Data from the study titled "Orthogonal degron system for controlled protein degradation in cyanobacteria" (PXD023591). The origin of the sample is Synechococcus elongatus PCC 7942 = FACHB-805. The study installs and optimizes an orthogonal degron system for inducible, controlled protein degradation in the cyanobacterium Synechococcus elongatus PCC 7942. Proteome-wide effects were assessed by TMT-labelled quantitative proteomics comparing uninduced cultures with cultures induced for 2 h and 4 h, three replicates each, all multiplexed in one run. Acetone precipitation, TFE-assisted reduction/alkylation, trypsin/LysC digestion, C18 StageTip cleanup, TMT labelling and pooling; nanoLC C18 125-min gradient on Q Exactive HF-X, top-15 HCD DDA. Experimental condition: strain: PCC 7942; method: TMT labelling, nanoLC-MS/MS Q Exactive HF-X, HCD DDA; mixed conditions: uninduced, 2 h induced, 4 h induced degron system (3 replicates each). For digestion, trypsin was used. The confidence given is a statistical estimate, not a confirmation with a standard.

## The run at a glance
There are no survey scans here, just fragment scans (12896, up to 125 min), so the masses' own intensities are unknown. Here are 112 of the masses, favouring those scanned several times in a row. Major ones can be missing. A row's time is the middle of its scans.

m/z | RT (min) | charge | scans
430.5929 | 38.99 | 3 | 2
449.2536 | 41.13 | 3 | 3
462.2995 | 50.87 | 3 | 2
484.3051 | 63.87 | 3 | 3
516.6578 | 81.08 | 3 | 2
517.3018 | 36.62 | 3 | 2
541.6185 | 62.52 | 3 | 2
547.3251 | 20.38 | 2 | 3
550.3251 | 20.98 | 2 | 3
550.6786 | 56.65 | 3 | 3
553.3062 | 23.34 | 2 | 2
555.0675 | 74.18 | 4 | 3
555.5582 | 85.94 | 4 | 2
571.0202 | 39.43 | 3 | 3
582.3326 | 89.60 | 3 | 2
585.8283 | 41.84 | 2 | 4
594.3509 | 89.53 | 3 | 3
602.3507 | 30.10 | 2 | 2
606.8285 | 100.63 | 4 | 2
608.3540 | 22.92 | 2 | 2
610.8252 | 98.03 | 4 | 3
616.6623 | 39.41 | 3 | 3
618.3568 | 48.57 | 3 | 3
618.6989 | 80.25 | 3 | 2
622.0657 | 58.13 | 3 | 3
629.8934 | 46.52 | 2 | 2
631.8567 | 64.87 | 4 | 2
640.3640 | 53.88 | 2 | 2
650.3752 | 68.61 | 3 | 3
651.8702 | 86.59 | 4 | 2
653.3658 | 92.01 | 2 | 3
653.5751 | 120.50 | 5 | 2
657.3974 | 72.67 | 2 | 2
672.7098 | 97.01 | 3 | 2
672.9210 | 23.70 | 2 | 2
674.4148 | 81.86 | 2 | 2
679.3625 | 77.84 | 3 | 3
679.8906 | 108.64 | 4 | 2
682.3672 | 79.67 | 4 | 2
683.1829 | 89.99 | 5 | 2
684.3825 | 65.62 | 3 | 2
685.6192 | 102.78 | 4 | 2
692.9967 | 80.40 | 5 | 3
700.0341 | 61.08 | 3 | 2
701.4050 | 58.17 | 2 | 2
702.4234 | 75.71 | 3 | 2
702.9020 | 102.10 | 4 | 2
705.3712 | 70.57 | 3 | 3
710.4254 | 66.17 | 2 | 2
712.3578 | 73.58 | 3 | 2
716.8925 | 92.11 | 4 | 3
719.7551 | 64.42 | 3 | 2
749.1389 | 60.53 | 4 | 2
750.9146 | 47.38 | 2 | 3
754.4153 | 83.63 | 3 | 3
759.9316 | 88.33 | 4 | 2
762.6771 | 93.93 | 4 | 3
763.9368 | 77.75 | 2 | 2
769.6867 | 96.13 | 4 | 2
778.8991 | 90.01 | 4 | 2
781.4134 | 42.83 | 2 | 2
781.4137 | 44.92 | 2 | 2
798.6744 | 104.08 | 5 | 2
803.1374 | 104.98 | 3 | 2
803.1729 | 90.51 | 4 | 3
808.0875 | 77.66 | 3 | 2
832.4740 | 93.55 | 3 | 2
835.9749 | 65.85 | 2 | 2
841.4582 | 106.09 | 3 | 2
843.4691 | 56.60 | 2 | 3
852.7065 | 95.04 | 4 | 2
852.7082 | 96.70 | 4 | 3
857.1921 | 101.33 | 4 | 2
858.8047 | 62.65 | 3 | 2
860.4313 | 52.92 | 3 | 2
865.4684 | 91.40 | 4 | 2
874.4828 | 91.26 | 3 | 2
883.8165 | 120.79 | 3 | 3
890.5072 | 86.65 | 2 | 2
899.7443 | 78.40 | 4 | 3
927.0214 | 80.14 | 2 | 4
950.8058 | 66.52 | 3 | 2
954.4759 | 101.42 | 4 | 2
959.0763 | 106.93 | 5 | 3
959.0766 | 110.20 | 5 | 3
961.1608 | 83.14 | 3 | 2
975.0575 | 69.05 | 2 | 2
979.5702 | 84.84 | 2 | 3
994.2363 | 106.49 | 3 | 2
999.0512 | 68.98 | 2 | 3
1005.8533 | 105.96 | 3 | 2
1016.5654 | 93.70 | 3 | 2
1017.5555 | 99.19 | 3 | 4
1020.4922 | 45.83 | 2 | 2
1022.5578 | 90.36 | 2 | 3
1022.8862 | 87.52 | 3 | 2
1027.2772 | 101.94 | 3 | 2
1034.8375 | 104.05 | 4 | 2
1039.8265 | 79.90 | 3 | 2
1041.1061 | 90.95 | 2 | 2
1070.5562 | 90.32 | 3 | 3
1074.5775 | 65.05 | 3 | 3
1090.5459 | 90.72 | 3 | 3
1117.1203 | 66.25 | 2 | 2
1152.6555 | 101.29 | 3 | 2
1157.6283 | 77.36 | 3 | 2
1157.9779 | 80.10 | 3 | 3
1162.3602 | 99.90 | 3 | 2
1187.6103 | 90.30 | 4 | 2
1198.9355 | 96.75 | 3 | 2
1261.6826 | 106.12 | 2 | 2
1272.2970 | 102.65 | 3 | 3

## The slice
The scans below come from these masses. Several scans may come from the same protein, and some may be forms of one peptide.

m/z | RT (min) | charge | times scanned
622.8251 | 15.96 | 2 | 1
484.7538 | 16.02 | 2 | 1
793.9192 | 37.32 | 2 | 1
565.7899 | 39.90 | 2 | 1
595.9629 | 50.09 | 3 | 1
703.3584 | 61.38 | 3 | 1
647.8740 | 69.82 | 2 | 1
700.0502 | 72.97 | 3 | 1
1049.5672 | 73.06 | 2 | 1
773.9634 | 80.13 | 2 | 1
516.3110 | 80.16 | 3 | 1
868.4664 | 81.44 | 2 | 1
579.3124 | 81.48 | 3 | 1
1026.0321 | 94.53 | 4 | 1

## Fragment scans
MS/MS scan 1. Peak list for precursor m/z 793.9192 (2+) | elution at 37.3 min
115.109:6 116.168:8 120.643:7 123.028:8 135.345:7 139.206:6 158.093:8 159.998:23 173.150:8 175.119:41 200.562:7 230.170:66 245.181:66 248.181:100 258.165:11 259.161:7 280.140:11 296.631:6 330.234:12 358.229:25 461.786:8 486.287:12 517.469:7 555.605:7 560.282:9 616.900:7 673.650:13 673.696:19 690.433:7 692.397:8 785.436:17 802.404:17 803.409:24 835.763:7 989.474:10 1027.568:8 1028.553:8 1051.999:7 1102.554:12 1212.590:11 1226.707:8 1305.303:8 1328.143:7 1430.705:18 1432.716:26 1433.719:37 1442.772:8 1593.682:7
Peaks accounted for: 175.119: y1+ | 560.282: y4+ | 802.404: y6+ | 358.229: b1+ | 486.287: b2+ | 785.436: b5+ | 1027.568: b7+ | 158.093: y1-NH3+ | 1212.590: y10-NH3+ | 330.234: a1+ | 230.170: whole tag
What it could be: {"[TMT6plex]-QQIADLEQQER": "high, 99%"}
Protein: Serine--tRNA ligase (serS, Q8GMR7)

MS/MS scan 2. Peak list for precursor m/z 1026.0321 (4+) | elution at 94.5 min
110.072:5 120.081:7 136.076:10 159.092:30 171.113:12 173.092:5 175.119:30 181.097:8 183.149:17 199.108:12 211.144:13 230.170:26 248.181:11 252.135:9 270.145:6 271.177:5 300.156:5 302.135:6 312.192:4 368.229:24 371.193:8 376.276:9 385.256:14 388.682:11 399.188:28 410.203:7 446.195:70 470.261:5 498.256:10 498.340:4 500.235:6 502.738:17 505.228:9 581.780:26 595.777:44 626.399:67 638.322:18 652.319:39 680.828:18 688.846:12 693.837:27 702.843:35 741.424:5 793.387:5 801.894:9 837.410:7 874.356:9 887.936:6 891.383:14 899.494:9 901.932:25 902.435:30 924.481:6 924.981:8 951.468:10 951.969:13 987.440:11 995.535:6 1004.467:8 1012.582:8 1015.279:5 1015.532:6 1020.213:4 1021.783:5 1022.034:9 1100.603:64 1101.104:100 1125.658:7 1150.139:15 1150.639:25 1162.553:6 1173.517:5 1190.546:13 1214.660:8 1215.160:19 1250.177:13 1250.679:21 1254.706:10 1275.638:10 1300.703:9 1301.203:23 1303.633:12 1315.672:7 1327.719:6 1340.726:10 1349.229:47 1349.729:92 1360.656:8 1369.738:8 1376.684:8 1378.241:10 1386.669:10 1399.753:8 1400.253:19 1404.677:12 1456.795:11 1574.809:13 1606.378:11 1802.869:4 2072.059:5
Peaks accounted for: 175.119: y1+ | 385.256: y3+ | 498.340: y4+ | 626.399: y5+ | 741.424: y6+ | 899.494: y8+ | 1012.582: y9+ | 1125.658: y10+ | 1254.706: y11+ | 1369.738: y12+ | 995.535: y17++ | 1100.603: y19++ | 1150.139: y20++ | 1214.660: y21++ | 1250.177: y22++ | 1300.703: y23++ | 1349.229: y24++ | 1399.753: y25++ | 505.228: b2+ | 388.682: b4++ | 891.383: b5+ | 446.195: b5++ | 1004.467: b6+ | 502.738: b6++ | 1190.546: b7+ | 595.777: b7++ | 1303.633: b8+ | 652.319: b8++ | 1404.677: b9+ | 702.843: b9++ | 801.894: b11++ | 837.410: b12++ | 1802.869: b13+ | 901.932: b13++ | 951.468: b14++ | 271.177: y2-NH3+ | 368.229: y3-NH3+ | 1340.726: y24-NH3++ | 874.356: b5-NH3+ | 987.440: b6-NH3+ | 1173.517: b7-NH3+ | 1386.669: b9-H2O+ | 693.837: b9-H2O++ | 793.387: b11-NH3++ | 1162.553: a7+ | 1275.638: a8+ | 1376.684: a9+ | 1021.783: precursor-NH3++++ | 171.113: int. TP-CO | 173.092: int. TA | 181.097: int. TP-H2O | 183.149: int. PL-CO | 199.108: int. TP | 211.144: int. PL | 252.135: int. PTA-H2O | 270.145: int. PTA | 300.156: int. TPT | 302.135: int. TAE | 312.192: int. LTP | 371.193: int. TPTA | 399.188: int. PTAE | 498.256: int. PTAEV | 136.076: immonium Y | 159.092: immonium W | 230.170: whole tag | 902.435: b13++ iso1 | 951.969: b14++ iso1 | 1022.034: precursor-NH3++++ iso1 | 1101.104: y19++ iso1 | 1150.639: y20++ iso1 | 1215.160: y21++ iso1 | 1250.679: y22++ iso1 | 1301.203: y23++ iso1 | 1349.729: y24++ iso1 | 1400.253: y25++ iso1
What it could be: {"[TMT6plex]-C[Carbamidomethyl]DRDDLWLTPTAEVPLTSLYRDEILSADQLPLR": "high, 99%"}
Protein: Serine--tRNA ligase (serS, Q8GMR7)

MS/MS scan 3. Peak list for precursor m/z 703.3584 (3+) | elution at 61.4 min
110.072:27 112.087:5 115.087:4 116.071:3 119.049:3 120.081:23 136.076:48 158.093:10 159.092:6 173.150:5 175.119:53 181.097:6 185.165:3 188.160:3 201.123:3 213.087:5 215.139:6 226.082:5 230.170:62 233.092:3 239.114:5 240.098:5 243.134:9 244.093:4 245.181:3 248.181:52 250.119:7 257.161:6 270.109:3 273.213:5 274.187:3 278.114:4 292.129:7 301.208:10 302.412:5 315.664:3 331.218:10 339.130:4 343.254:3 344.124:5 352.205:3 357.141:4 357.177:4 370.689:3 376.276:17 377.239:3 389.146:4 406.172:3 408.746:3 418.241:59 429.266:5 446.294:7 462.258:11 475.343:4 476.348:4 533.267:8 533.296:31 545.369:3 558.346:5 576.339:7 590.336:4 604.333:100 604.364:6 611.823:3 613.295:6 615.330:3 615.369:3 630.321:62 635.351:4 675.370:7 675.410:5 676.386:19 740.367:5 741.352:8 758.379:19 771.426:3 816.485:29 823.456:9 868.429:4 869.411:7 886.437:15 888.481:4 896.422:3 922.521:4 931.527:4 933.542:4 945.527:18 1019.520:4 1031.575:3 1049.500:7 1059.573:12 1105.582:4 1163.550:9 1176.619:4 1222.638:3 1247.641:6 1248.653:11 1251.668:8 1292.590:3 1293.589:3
Peaks accounted for: 175.119: y1+ | 274.187: y2+ | 418.241: y4+ | 533.267: y5+ | 630.321: y6+ | 315.664: y6++ | 758.379: y7+ | 886.437: y8+ | 1049.500: y9+ | 1163.550: y10+ | 1292.590: y11+ | 331.218: b1+ | 462.258: b2+ | 533.296: b3+ | 604.333: b4+ | 816.485: b6+ | 945.527: b7+ | 1059.573: b8+ | 1222.638: b9+ | 158.093: y1-NH3+ | 257.161: y2-NH3+ | 613.295: y6-NH3+ | 740.367: y7-H2O+ | 741.352: y7-NH3+ | 370.689: y7-H2O++ | 868.429: y8-H2O+ | 869.411: y8-NH3+ | 576.339: a4+ | 1031.575: a8+ | 213.087: int. PD | 215.139: int. LE-CO | 226.082: int. EN-H2O | 243.134: int. LE | 244.093: int. EN | 250.119: int. NY-CO | 270.109: int. PDG | 278.114: int. NY | 292.129: int. YQ | 357.141: int. PDGS | 357.177: int. LEN | 406.172: int. NYQ | 112.087: immonium R-NH3 | 136.076: immonium Y | 230.170: whole tag | 1293.589: y11+ iso1
What it could be: {"[TMT6plex]-TMAAVLENYQQPDGSVR": "high, 99%"}
Protein: Serine--tRNA ligase (serS, Q8GMR7)

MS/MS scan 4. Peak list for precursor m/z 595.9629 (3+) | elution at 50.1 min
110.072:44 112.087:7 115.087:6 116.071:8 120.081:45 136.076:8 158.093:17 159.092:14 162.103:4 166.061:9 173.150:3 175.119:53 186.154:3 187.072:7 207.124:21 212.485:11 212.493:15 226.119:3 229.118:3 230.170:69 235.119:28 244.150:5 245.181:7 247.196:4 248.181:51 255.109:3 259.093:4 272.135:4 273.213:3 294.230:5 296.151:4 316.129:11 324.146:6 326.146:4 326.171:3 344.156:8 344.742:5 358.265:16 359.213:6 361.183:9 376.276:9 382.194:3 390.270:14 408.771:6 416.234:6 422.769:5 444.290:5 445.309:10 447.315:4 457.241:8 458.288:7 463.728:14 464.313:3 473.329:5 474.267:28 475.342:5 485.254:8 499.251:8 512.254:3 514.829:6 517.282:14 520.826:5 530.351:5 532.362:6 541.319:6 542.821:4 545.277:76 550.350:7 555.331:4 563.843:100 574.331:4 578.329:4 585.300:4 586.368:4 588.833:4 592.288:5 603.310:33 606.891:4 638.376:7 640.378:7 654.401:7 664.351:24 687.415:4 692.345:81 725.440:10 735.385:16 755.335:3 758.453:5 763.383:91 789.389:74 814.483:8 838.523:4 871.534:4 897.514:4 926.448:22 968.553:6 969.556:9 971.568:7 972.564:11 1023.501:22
Peaks accounted for: 175.119: y1+ | 361.183: y3+ | 474.267: y4+ | 603.310: y5+ | 789.389: y6+ | 926.448: y7+ | 463.728: y7++ | 1023.501: y8+ | 512.254: y8++ | 359.213: b1+ | 416.234: b2+ | 545.277: b3+ | 692.345: b4+ | 763.383: b5+ | 499.251: b7++ | 592.288: b8++ | 158.093: y1-NH3+ | 344.156: y3-NH3+ | 457.241: y4-NH3+ | 585.300: y5-H2O+ | 517.282: a3+ | 664.351: a4+ | 735.385: a5+ | 187.072: int. GE | 207.124: int. PH-CO | 235.119: int. PH | 296.151: int. HW-CO | 316.129: int. WE | 324.146: int. HW | 110.072: immonium H | 112.087: immonium R-NH3 | 120.081: immonium F | 159.092: immonium W | 230.170: whole tag
What it could be: {"[TMT6plex]-EGEFAPHWEIGER": "high, 99%"}
Protein: Serine--tRNA ligase (serS, Q8GMR7)

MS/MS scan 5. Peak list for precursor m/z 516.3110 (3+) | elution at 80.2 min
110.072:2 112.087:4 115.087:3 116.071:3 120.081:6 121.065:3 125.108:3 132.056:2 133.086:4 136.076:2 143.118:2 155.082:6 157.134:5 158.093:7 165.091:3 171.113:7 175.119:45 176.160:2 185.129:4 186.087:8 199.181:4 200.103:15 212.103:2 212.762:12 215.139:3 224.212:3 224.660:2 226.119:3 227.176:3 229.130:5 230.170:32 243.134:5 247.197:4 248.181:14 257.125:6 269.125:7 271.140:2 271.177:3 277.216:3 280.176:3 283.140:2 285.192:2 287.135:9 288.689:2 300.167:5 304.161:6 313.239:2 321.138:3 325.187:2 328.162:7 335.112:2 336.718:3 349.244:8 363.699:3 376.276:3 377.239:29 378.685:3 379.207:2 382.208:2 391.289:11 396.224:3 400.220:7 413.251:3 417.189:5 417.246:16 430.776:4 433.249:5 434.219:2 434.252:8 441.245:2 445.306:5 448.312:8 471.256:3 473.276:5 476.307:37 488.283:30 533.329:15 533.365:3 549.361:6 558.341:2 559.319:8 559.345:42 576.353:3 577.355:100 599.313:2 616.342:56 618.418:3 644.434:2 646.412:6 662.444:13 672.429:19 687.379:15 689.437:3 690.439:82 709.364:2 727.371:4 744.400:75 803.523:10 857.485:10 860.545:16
Peaks accounted for: 175.119: y1+ | 304.161: y2+ | 417.246: y3+ | 488.283: y4+ | 559.319: y5+ | 616.342: y6+ | 687.379: y7+ | 744.400: y8+ | 857.485: y9+ | 377.239: b1+ | 476.307: b2+ | 577.355: b3+ | 690.439: b4+ | 803.523: b5+ | 860.545: b6+ | 158.093: y1-NH3+ | 287.135: y2-NH3+ | 400.220: y3-NH3+ | 471.256: y4-NH3+ | 599.313: y6-NH3+ | 727.371: y8-NH3+ | 363.699: y8-H2O++ | 559.345: b3-H2O+ | 672.429: b4-H2O+ | 349.244: a1+ | 448.312: a2+ | 549.361: a3+ | 662.444: a4+ | 143.118: int. LG-CO | 157.134: int. AL-CO | 171.113: int. LG | 185.129: int. AL | 186.087: int. GAG | 199.181: int. LL-CO | 200.103: int. AGA | 215.139: int. TL | 227.176: int. LL | 243.134: int. LE | 257.125: int. GAGA | 271.140: int. AGAA | 112.087: immonium R-NH3 | 120.081: immonium F | 230.170: whole tag
What it could be: {"[TMT6plex]-FVTLLGAGAALER": "high, 99%"}
Protein: Serine--tRNA ligase (serS, Q8GMR7)

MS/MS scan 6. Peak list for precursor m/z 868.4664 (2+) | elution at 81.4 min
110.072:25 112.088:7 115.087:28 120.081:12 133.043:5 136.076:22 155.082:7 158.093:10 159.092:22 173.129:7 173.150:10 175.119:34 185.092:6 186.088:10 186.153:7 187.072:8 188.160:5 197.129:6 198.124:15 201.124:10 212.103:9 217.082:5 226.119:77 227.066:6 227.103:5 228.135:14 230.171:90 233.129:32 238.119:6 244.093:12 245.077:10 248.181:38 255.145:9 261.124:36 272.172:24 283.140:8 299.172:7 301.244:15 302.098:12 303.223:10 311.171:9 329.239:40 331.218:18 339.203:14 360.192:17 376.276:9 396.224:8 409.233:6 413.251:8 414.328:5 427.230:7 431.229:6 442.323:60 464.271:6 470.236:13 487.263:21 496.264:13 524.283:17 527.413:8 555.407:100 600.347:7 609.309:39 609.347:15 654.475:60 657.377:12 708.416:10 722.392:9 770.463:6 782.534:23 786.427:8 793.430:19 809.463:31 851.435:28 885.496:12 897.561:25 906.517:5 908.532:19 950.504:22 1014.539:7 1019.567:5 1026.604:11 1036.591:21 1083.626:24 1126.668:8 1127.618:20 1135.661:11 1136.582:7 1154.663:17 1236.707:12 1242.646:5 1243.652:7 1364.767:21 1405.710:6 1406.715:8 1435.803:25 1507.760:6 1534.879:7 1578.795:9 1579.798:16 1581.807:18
Peaks accounted for: 175.119: y1+ | 487.263: y5+ | 600.347: y6+ | 786.427: y7+ | 885.496: y8+ | 1014.539: y9+ | 1127.618: y10+ | 1242.646: y11+ | 1405.710: y12+ | 331.218: b1+ | 609.309: b3+ | 722.392: b4+ | 851.435: b5+ | 950.504: b6+ | 1136.582: b7+ | 158.093: y1-NH3+ | 470.236: y5-NH3+ | 303.223: a1+ | 112.088: immonium R-NH3 | 136.076: immonium Y | 159.092: immonium W | 230.171: whole tag | 1243.652: y11+ iso1 | 1406.715: y12+ iso1
What it could be: {"[TMT6plex]-TYDIEVWLPSAGR": "high, 99%"}
Protein: Serine--tRNA ligase (serS, Q8GMR7)
Likely interfering peptide: [TMT6plex]-VLLVQDEGAPQIGQPYVAGATVQVTVLSHPR, 4+, precursor 868.74. Ions: 272.172: y2+ | 409.233: y3+ | 442.323: b2+ | 496.264: y4+ | 555.407: b3+ | 609.347: y5+ | 654.475: b4+ | 708.416: y6+ | 782.534: b5+ | 809.463: y7+ | 897.561: b6+ | 908.532: y8+ | 1026.604: b7+ | 1036.591: y9+ | 1083.626: b8+ | 1135.661: y10+ | 1154.663: b9+ | 1236.707: y11+ | 1364.767: y13+ | 1435.803: y14+ | 1534.879: y15+

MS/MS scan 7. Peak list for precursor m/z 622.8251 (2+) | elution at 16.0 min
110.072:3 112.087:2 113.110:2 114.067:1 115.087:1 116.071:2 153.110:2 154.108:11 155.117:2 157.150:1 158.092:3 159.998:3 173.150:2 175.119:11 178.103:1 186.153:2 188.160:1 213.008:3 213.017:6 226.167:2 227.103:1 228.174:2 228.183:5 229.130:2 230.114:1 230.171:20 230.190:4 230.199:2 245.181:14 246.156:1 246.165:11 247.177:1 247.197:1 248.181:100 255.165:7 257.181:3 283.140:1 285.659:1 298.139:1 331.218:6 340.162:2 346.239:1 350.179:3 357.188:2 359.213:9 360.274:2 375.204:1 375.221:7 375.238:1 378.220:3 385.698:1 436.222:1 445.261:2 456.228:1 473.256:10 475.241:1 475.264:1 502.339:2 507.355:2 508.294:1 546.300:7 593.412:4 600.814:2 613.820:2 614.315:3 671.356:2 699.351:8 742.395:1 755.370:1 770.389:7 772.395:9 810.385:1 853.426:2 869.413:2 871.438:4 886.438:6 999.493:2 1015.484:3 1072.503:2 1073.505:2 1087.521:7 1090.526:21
Peaks accounted for: 175.119: y1+ | 246.156: y2+ | 475.264: y4+ | 546.300: y5+ | 772.395: y7+ | 886.438: y8+ | 359.213: b1+ | 473.256: b2+ | 699.351: b4+ | 770.389: b5+ | 871.438: b6+ | 999.493: b7+ | 158.092: y1-NH3+ | 229.130: y2-NH3+ | 357.188: y3-NH3+ | 755.370: y7-NH3+ | 869.413: y8-NH3+ | 456.228: b2-NH3+ | 853.426: b6-H2O+ | 331.218: a1+ | 445.261: a2+ | 671.356: a4+ | 742.395: a5+ | 613.820: precursor-H2O++ | 614.315: precursor-NH3++ | 298.139: int. PEA | 112.087: immonium R-NH3 | 230.171: whole tag
What it could be: {"[TMT6plex]-ENPEATQAR": "high, 99%"}
Protein: Serine--tRNA ligase (serS, Q8GMR7)

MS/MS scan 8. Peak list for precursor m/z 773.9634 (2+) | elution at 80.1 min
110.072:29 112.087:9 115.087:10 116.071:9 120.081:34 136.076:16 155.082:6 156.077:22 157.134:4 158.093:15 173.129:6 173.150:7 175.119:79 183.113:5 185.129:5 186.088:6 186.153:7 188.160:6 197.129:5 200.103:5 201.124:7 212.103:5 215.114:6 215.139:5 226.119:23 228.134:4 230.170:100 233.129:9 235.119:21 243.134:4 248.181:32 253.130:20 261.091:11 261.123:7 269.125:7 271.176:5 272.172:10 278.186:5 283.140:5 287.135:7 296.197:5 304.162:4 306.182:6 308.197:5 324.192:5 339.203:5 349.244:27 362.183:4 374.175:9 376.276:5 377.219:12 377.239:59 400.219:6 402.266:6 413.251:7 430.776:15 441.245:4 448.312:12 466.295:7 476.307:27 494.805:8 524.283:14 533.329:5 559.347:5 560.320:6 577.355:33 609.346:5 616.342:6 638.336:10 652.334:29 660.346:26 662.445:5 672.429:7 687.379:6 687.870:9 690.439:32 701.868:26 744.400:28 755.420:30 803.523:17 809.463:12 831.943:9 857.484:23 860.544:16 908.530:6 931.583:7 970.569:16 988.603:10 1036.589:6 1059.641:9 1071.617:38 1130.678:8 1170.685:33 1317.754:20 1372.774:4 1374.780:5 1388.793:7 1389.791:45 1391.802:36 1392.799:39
Same neutral mass as scan 5, in a different charge state and at about the same time. Recurring here: that scan's b5+, b6+, y1+, y2+, y6+, y7+, y8+ and y9+.
Peaks accounted for: 175.119: y1+ | 304.162: y2+ | 616.342: y6+ | 687.379: y7+ | 744.400: y8+ | 857.484: y9+ | 970.569: y10+ | 1071.617: y11+ | 1170.685: y12+ | 377.239: b1+ | 476.307: b2+ | 577.355: b3+ | 690.439: b4+ | 803.523: b5+ | 860.544: b6+ | 931.583: b7+ | 988.603: b8+ | 1059.641: b9+ | 1130.678: b10+ | 158.093: y1-NH3+ | 287.135: y2-NH3+ | 400.219: y3-NH3+ | 559.347: b3-H2O+ | 672.429: b4-H2O+ | 349.244: a1+ | 448.312: a2+ | 662.445: a4+ | 186.088: int. GAG | 200.103: int. AGA | 112.087: immonium R-NH3 | 120.081: immonium F | 230.170: whole tag
What it could be: {"[TMT6plex]-FVTLLGAGAALER": "high, 99%"}
Protein: Serine--tRNA ligase (serS, Q8GMR7)

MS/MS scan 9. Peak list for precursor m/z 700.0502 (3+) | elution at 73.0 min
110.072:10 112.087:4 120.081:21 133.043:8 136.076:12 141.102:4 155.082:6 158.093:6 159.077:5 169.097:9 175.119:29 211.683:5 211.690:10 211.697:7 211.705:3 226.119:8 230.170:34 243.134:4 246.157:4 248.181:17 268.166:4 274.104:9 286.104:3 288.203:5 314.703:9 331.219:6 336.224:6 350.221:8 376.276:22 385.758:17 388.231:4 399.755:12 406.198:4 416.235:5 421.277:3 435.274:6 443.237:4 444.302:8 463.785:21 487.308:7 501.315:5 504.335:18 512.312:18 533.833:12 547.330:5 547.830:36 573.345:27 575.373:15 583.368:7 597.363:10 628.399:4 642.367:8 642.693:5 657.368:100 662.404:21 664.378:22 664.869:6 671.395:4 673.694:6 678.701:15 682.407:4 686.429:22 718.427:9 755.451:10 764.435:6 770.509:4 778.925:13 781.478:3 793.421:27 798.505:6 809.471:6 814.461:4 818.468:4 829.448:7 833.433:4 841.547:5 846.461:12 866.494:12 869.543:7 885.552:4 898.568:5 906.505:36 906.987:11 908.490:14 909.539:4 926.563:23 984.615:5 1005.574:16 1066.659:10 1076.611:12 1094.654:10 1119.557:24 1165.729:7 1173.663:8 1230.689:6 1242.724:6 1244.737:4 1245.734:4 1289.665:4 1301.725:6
Peaks accounted for: 376.276: y1+ | 504.335: y2+ | 575.373: y3+ | 662.404: y4+ | 809.471: y5+ | 866.494: y6+ | 331.219: b1+ | 444.302: b2+ | 573.345: b3+ | 686.429: b4+ | 846.461: b5+ | 1119.557: b8+ | 1289.665: b10+ | 487.308: y2-NH3+ | 818.468: a5+ | 274.104: int. TGD | 120.081: immonium F | 133.043: immonium C(cam) | 230.170: whole tag
What it could be: {"[TMT6plex]-TIELC[Carbamidomethyl]TGDLGFSAQK[TMT6plex]": "high, 99%"}
Protein: Serine--tRNA ligase (serS, Q8GMR7)
Likely interfering peptide: [TMT6plex]-RIEAVAGPAVLEYLNVR, 3+, precursor 700.41. Ions: 175.119: y1+ | 388.231: y3+ | 501.315: y4+ | 628.399: b3+ | 664.378: y5+ | 793.421: y6+ | 798.505: b5+ | 869.543: b6+ | 906.505: y7+ | 926.563: b7+ | 1005.574: y8+ | 1076.611: y9+ | 1094.654: b9+ | 1173.663: y10+ | 1230.689: y11+ | 1301.725: y12+

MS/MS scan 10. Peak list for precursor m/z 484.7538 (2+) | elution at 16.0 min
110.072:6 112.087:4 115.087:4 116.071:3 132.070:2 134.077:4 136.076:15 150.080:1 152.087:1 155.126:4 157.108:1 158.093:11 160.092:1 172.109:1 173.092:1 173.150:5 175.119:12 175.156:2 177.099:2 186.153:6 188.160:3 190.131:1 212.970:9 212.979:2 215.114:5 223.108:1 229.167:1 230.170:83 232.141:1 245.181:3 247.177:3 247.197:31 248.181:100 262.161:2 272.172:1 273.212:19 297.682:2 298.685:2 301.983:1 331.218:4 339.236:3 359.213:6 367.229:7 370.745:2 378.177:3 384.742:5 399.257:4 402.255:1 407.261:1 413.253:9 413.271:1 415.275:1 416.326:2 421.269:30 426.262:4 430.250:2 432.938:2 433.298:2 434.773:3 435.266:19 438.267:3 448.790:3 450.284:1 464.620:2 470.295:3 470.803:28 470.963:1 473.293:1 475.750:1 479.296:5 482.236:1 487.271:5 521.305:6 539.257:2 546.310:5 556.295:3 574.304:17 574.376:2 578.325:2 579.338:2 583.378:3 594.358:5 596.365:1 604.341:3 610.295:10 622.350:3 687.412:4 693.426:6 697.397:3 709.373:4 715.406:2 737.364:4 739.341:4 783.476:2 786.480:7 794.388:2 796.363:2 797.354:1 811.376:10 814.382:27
Peaks accounted for: 175.119: y1+ | 232.141: y2+ | 482.236: y4+ | 539.257: y5+ | 610.295: y6+ | 359.213: b1+ | 430.250: b2+ | 487.271: b3+ | 574.304: b4+ | 737.364: b5+ | 794.388: b6+ | 157.108: y1-H2O+ | 158.093: y1-NH3+ | 215.114: y2-NH3+ | 378.177: y3-NH3+ | 556.295: b4-H2O+ | 331.218: a1+ | 402.255: a2+ | 546.310: a4+ | 709.373: a5+ | 475.750: precursor-H2O++ | 112.087: immonium R-NH3 | 136.076: immonium Y | 230.170: whole tag
What it could be: {"[TMT6plex]-EAGSYGR": "high, 99%"}
Protein: Serine--tRNA ligase (serS, Q8GMR7)

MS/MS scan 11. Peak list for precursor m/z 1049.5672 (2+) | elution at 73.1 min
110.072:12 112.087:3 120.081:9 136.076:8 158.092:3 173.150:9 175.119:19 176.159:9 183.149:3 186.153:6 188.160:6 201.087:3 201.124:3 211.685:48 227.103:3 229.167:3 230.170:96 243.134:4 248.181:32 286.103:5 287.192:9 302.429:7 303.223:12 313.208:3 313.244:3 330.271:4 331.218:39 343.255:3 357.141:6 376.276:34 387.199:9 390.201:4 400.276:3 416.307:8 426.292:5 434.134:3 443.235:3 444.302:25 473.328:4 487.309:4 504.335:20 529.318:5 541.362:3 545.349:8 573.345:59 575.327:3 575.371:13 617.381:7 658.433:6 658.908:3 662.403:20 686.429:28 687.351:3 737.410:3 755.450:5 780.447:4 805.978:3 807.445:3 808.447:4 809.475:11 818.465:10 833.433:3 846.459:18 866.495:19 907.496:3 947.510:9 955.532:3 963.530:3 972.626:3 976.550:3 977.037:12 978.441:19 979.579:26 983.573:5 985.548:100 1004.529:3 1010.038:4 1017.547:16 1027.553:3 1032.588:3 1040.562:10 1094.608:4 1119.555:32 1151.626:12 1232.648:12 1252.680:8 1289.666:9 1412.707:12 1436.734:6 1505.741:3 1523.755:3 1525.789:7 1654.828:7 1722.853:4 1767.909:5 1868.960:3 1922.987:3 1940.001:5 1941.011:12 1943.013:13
Same neutral mass as scan 9, in a different charge state and at about the same time. Recurring here: scan 9's b8+, b10+, y1+, y2+, y3+, y4+, y5+ and y6+.
Peaks accounted for: 376.276: y1+ | 504.335: y2+ | 575.371: y3+ | 662.403: y4+ | 809.475: y5+ | 866.495: y6+ | 979.579: y7+ | 1094.608: y8+ | 1151.626: y9+ | 1252.680: y10+ | 1412.707: y11+ | 1525.789: y12+ | 1654.828: y13+ | 1767.909: y14+ | 331.218: b1+ | 444.302: b2+ | 573.345: b3+ | 686.429: b4+ | 846.459: b5+ | 947.510: b6+ | 1004.529: b7+ | 1119.555: b8+ | 1232.648: b9+ | 1289.666: b10+ | 1436.734: b11+ | 1523.755: b12+ | 1722.853: b14+ | 487.309: y2-NH3+ | 426.292: b2-H2O+ | 1505.741: b12-H2O+ | 303.223: a1+ | 416.307: a2+ | 545.349: a3+ | 658.433: a4+ | 818.465: a5+ | 1040.562: precursor-H2O++ | 243.134: int. IE | 434.134: int. C[Carbamidomethyl]TGD | 120.081: immonium F | 230.170: whole tag
What it could be: {"[TMT6plex]-TIELC[Carbamidomethyl]TGDLGFSAQK[TMT6plex]": "high, 99%"}
Protein: Serine--tRNA ligase (serS, Q8GMR7)

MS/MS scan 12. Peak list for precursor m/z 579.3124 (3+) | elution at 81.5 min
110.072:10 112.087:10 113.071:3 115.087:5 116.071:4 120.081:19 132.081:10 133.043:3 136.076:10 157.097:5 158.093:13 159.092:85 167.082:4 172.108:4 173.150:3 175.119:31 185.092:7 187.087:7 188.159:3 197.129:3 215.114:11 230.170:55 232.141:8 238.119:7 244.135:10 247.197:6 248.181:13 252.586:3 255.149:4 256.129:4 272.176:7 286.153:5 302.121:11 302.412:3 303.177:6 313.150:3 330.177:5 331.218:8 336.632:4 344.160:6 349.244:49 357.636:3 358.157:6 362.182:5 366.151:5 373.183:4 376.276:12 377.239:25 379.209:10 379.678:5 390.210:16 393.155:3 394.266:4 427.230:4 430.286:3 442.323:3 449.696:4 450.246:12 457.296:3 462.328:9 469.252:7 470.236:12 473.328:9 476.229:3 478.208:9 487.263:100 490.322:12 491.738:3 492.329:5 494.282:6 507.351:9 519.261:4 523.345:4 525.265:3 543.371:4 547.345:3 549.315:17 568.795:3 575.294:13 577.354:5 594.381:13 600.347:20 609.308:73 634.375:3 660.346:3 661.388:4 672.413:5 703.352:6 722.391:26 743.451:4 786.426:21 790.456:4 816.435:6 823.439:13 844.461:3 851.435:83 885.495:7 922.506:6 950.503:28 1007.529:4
The same neutral mass as scan 6, in a different charge state and at about the same time. Recurring here: that scan's b4+, b5+, b6+, y1+, y5+, y6+, y7+ and y8+.
Peaks accounted for: 175.119: y1+ | 232.141: y2+ | 303.177: y3+ | 390.210: y4+ | 487.263: y5+ | 244.135: y5++ | 600.347: y6+ | 786.426: y7+ | 885.495: y8+ | 703.352: y12++ | 331.218: b1+ | 494.282: b2+ | 609.308: b3+ | 722.391: b4+ | 851.435: b5+ | 950.503: b6+ | 158.093: y1-NH3+ | 215.114: y2-NH3+ | 286.153: y3-NH3+ | 373.183: y4-NH3+ | 469.252: y5-H2O+ | 470.236: y5-NH3+ | 823.439: a5+ | 922.506: a6+ | 157.097: int. PS-CO | 167.082: int. PS-H2O | 185.092: int. PS | 238.119: int. PSA-H2O | 256.129: int. PSA | 313.150: int. PSAG | 112.087: immonium R-NH3 | 136.076: immonium Y | 159.092: immonium W | 230.170: whole tag
What it could be: {"[TMT6plex]-TYDIEVWLPSAGR": "high, 99%"}
Protein: Serine--tRNA ligase (serS, Q8GMR7)

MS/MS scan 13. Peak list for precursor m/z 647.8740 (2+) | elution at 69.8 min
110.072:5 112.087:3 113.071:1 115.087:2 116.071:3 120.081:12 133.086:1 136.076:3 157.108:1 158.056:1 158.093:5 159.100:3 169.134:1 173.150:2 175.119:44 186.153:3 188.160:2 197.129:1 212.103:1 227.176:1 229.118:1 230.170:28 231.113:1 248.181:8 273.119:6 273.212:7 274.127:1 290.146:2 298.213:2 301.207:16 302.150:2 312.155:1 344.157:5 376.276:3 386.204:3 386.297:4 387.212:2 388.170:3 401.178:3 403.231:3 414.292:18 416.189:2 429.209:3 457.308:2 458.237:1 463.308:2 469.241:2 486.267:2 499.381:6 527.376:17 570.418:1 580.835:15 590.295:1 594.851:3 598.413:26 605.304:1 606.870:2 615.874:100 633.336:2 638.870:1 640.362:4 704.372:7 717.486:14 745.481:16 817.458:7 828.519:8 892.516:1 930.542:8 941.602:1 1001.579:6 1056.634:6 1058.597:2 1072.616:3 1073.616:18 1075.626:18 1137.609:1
Peaks accounted for: 175.119: y1+ | 290.146: y2+ | 403.231: y3+ | 301.207: b1+ | 414.292: b2+ | 527.376: b3+ | 598.413: b4+ | 745.481: b5+ | 892.516: b6+ | 157.108: y1-H2O+ | 158.093: y1-NH3+ | 273.119: y2-NH3+ | 386.204: y3-NH3+ | 486.267: y4-CH4SO+ | 633.336: y5-CH4SO+ | 704.372: y6-CH4SO+ | 817.458: y7-CH4SO+ | 930.542: y8-CH4SO+ | 828.519: b6-CH4SO+ | 941.602: b7-CH4SO+ | 1056.634: b8-CH4SO+ | 273.212: a1+ | 386.297: a2+ | 499.381: a3+ | 570.418: a4+ | 717.486: a5+ | 615.874: precursor-CH4SO++ | 638.870: precursor-H2O++ | 298.213: int. LIA | 112.087: immonium R-NH3 | 120.081: immonium F | 230.170: whole tag
What it could be: {"[TMT6plex]-ALIAFM[Oxidation]LDR": "high, 99%"}
Protein: Serine--tRNA ligase (serS, Q8GMR7)

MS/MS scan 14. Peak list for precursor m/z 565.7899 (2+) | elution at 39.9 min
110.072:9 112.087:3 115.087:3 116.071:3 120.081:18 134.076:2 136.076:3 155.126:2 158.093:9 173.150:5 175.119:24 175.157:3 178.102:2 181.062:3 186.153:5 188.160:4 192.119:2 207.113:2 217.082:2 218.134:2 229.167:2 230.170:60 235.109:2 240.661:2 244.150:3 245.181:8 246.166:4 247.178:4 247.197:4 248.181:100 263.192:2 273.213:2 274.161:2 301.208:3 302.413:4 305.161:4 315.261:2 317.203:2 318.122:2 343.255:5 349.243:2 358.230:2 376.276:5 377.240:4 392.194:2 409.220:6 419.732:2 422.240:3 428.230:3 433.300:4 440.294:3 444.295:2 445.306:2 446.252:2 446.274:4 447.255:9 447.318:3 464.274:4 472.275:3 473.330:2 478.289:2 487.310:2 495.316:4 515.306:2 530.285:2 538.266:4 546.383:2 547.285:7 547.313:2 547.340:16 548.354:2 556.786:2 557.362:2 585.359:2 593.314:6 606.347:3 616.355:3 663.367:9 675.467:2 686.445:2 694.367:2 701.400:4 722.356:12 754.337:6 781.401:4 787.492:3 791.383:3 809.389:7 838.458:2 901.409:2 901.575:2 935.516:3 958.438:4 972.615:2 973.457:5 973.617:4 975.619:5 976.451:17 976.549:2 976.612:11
Peaks accounted for: 175.119: y1+ | 409.220: y3+ | 538.266: y4+ | 754.337: y6+ | 377.240: b1+ | 464.274: b2+ | 593.314: b3+ | 722.356: b4+ | 809.389: b5+ | 158.093: y1-NH3+ | 305.161: y2-NH3+ | 392.194: y3-NH3+ | 791.383: b5-H2O+ | 349.243: a1+ | 556.786: precursor-H2O++ | 112.087: immonium R-NH3 | 120.081: immonium F | 230.170: whole tag
What it could be: {"[TMT6plex]-FSEESFR": "high, 99%"}
Protein: Serine--tRNA ligase (serS, Q8GMR7)

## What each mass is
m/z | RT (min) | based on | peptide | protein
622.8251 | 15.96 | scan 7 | [TMT6plex]-ENPEATQAR | serS
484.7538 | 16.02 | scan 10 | [TMT6plex]-EAGSYGR | serS
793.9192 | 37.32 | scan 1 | [TMT6plex]-QQIADLEQQER | serS
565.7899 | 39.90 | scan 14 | [TMT6plex]-FSEESFR | serS
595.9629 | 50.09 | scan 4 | [TMT6plex]-EGEFAPHWEIGER | serS
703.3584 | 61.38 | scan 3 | [TMT6plex]-TMAAVLENYQQPDGSVR | serS
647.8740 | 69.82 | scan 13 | [TMT6plex]-ALIAFM[Oxidation]LDR | serS
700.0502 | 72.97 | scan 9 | [TMT6plex]-TIELC[Carbamidomethyl]TGDLGFSAQK[TMT6plex] | serS
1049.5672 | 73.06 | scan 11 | [TMT6plex]-TIELC[Carbamidomethyl]TGDLGFSAQK[TMT6plex] | serS
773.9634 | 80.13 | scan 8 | [TMT6plex]-FVTLLGAGAALER | serS
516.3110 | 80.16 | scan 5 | [TMT6plex]-FVTLLGAGAALER | serS
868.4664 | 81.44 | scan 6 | [TMT6plex]-TYDIEVWLPSAGR | serS
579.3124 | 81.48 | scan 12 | [TMT6plex]-TYDIEVWLPSAGR | serS
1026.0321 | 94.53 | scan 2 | [TMT6plex]-C[Carbamidomethyl]DRDDLWLTPTAEVPLTSLYRDEILSADQLPLR | serS

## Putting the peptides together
- Scans 1, 2, 3, 4, 5, 6, 7, 8, 9, 10, 11, 12, 13 and 14: 11 peptides of Serine--tRNA ligase (serS, Q8GMR7). These scans cover residues 9-17, 85-95, 138-150, 167-188, 217-256, 267-273, 322-349 and 395-411 of its 428 residues.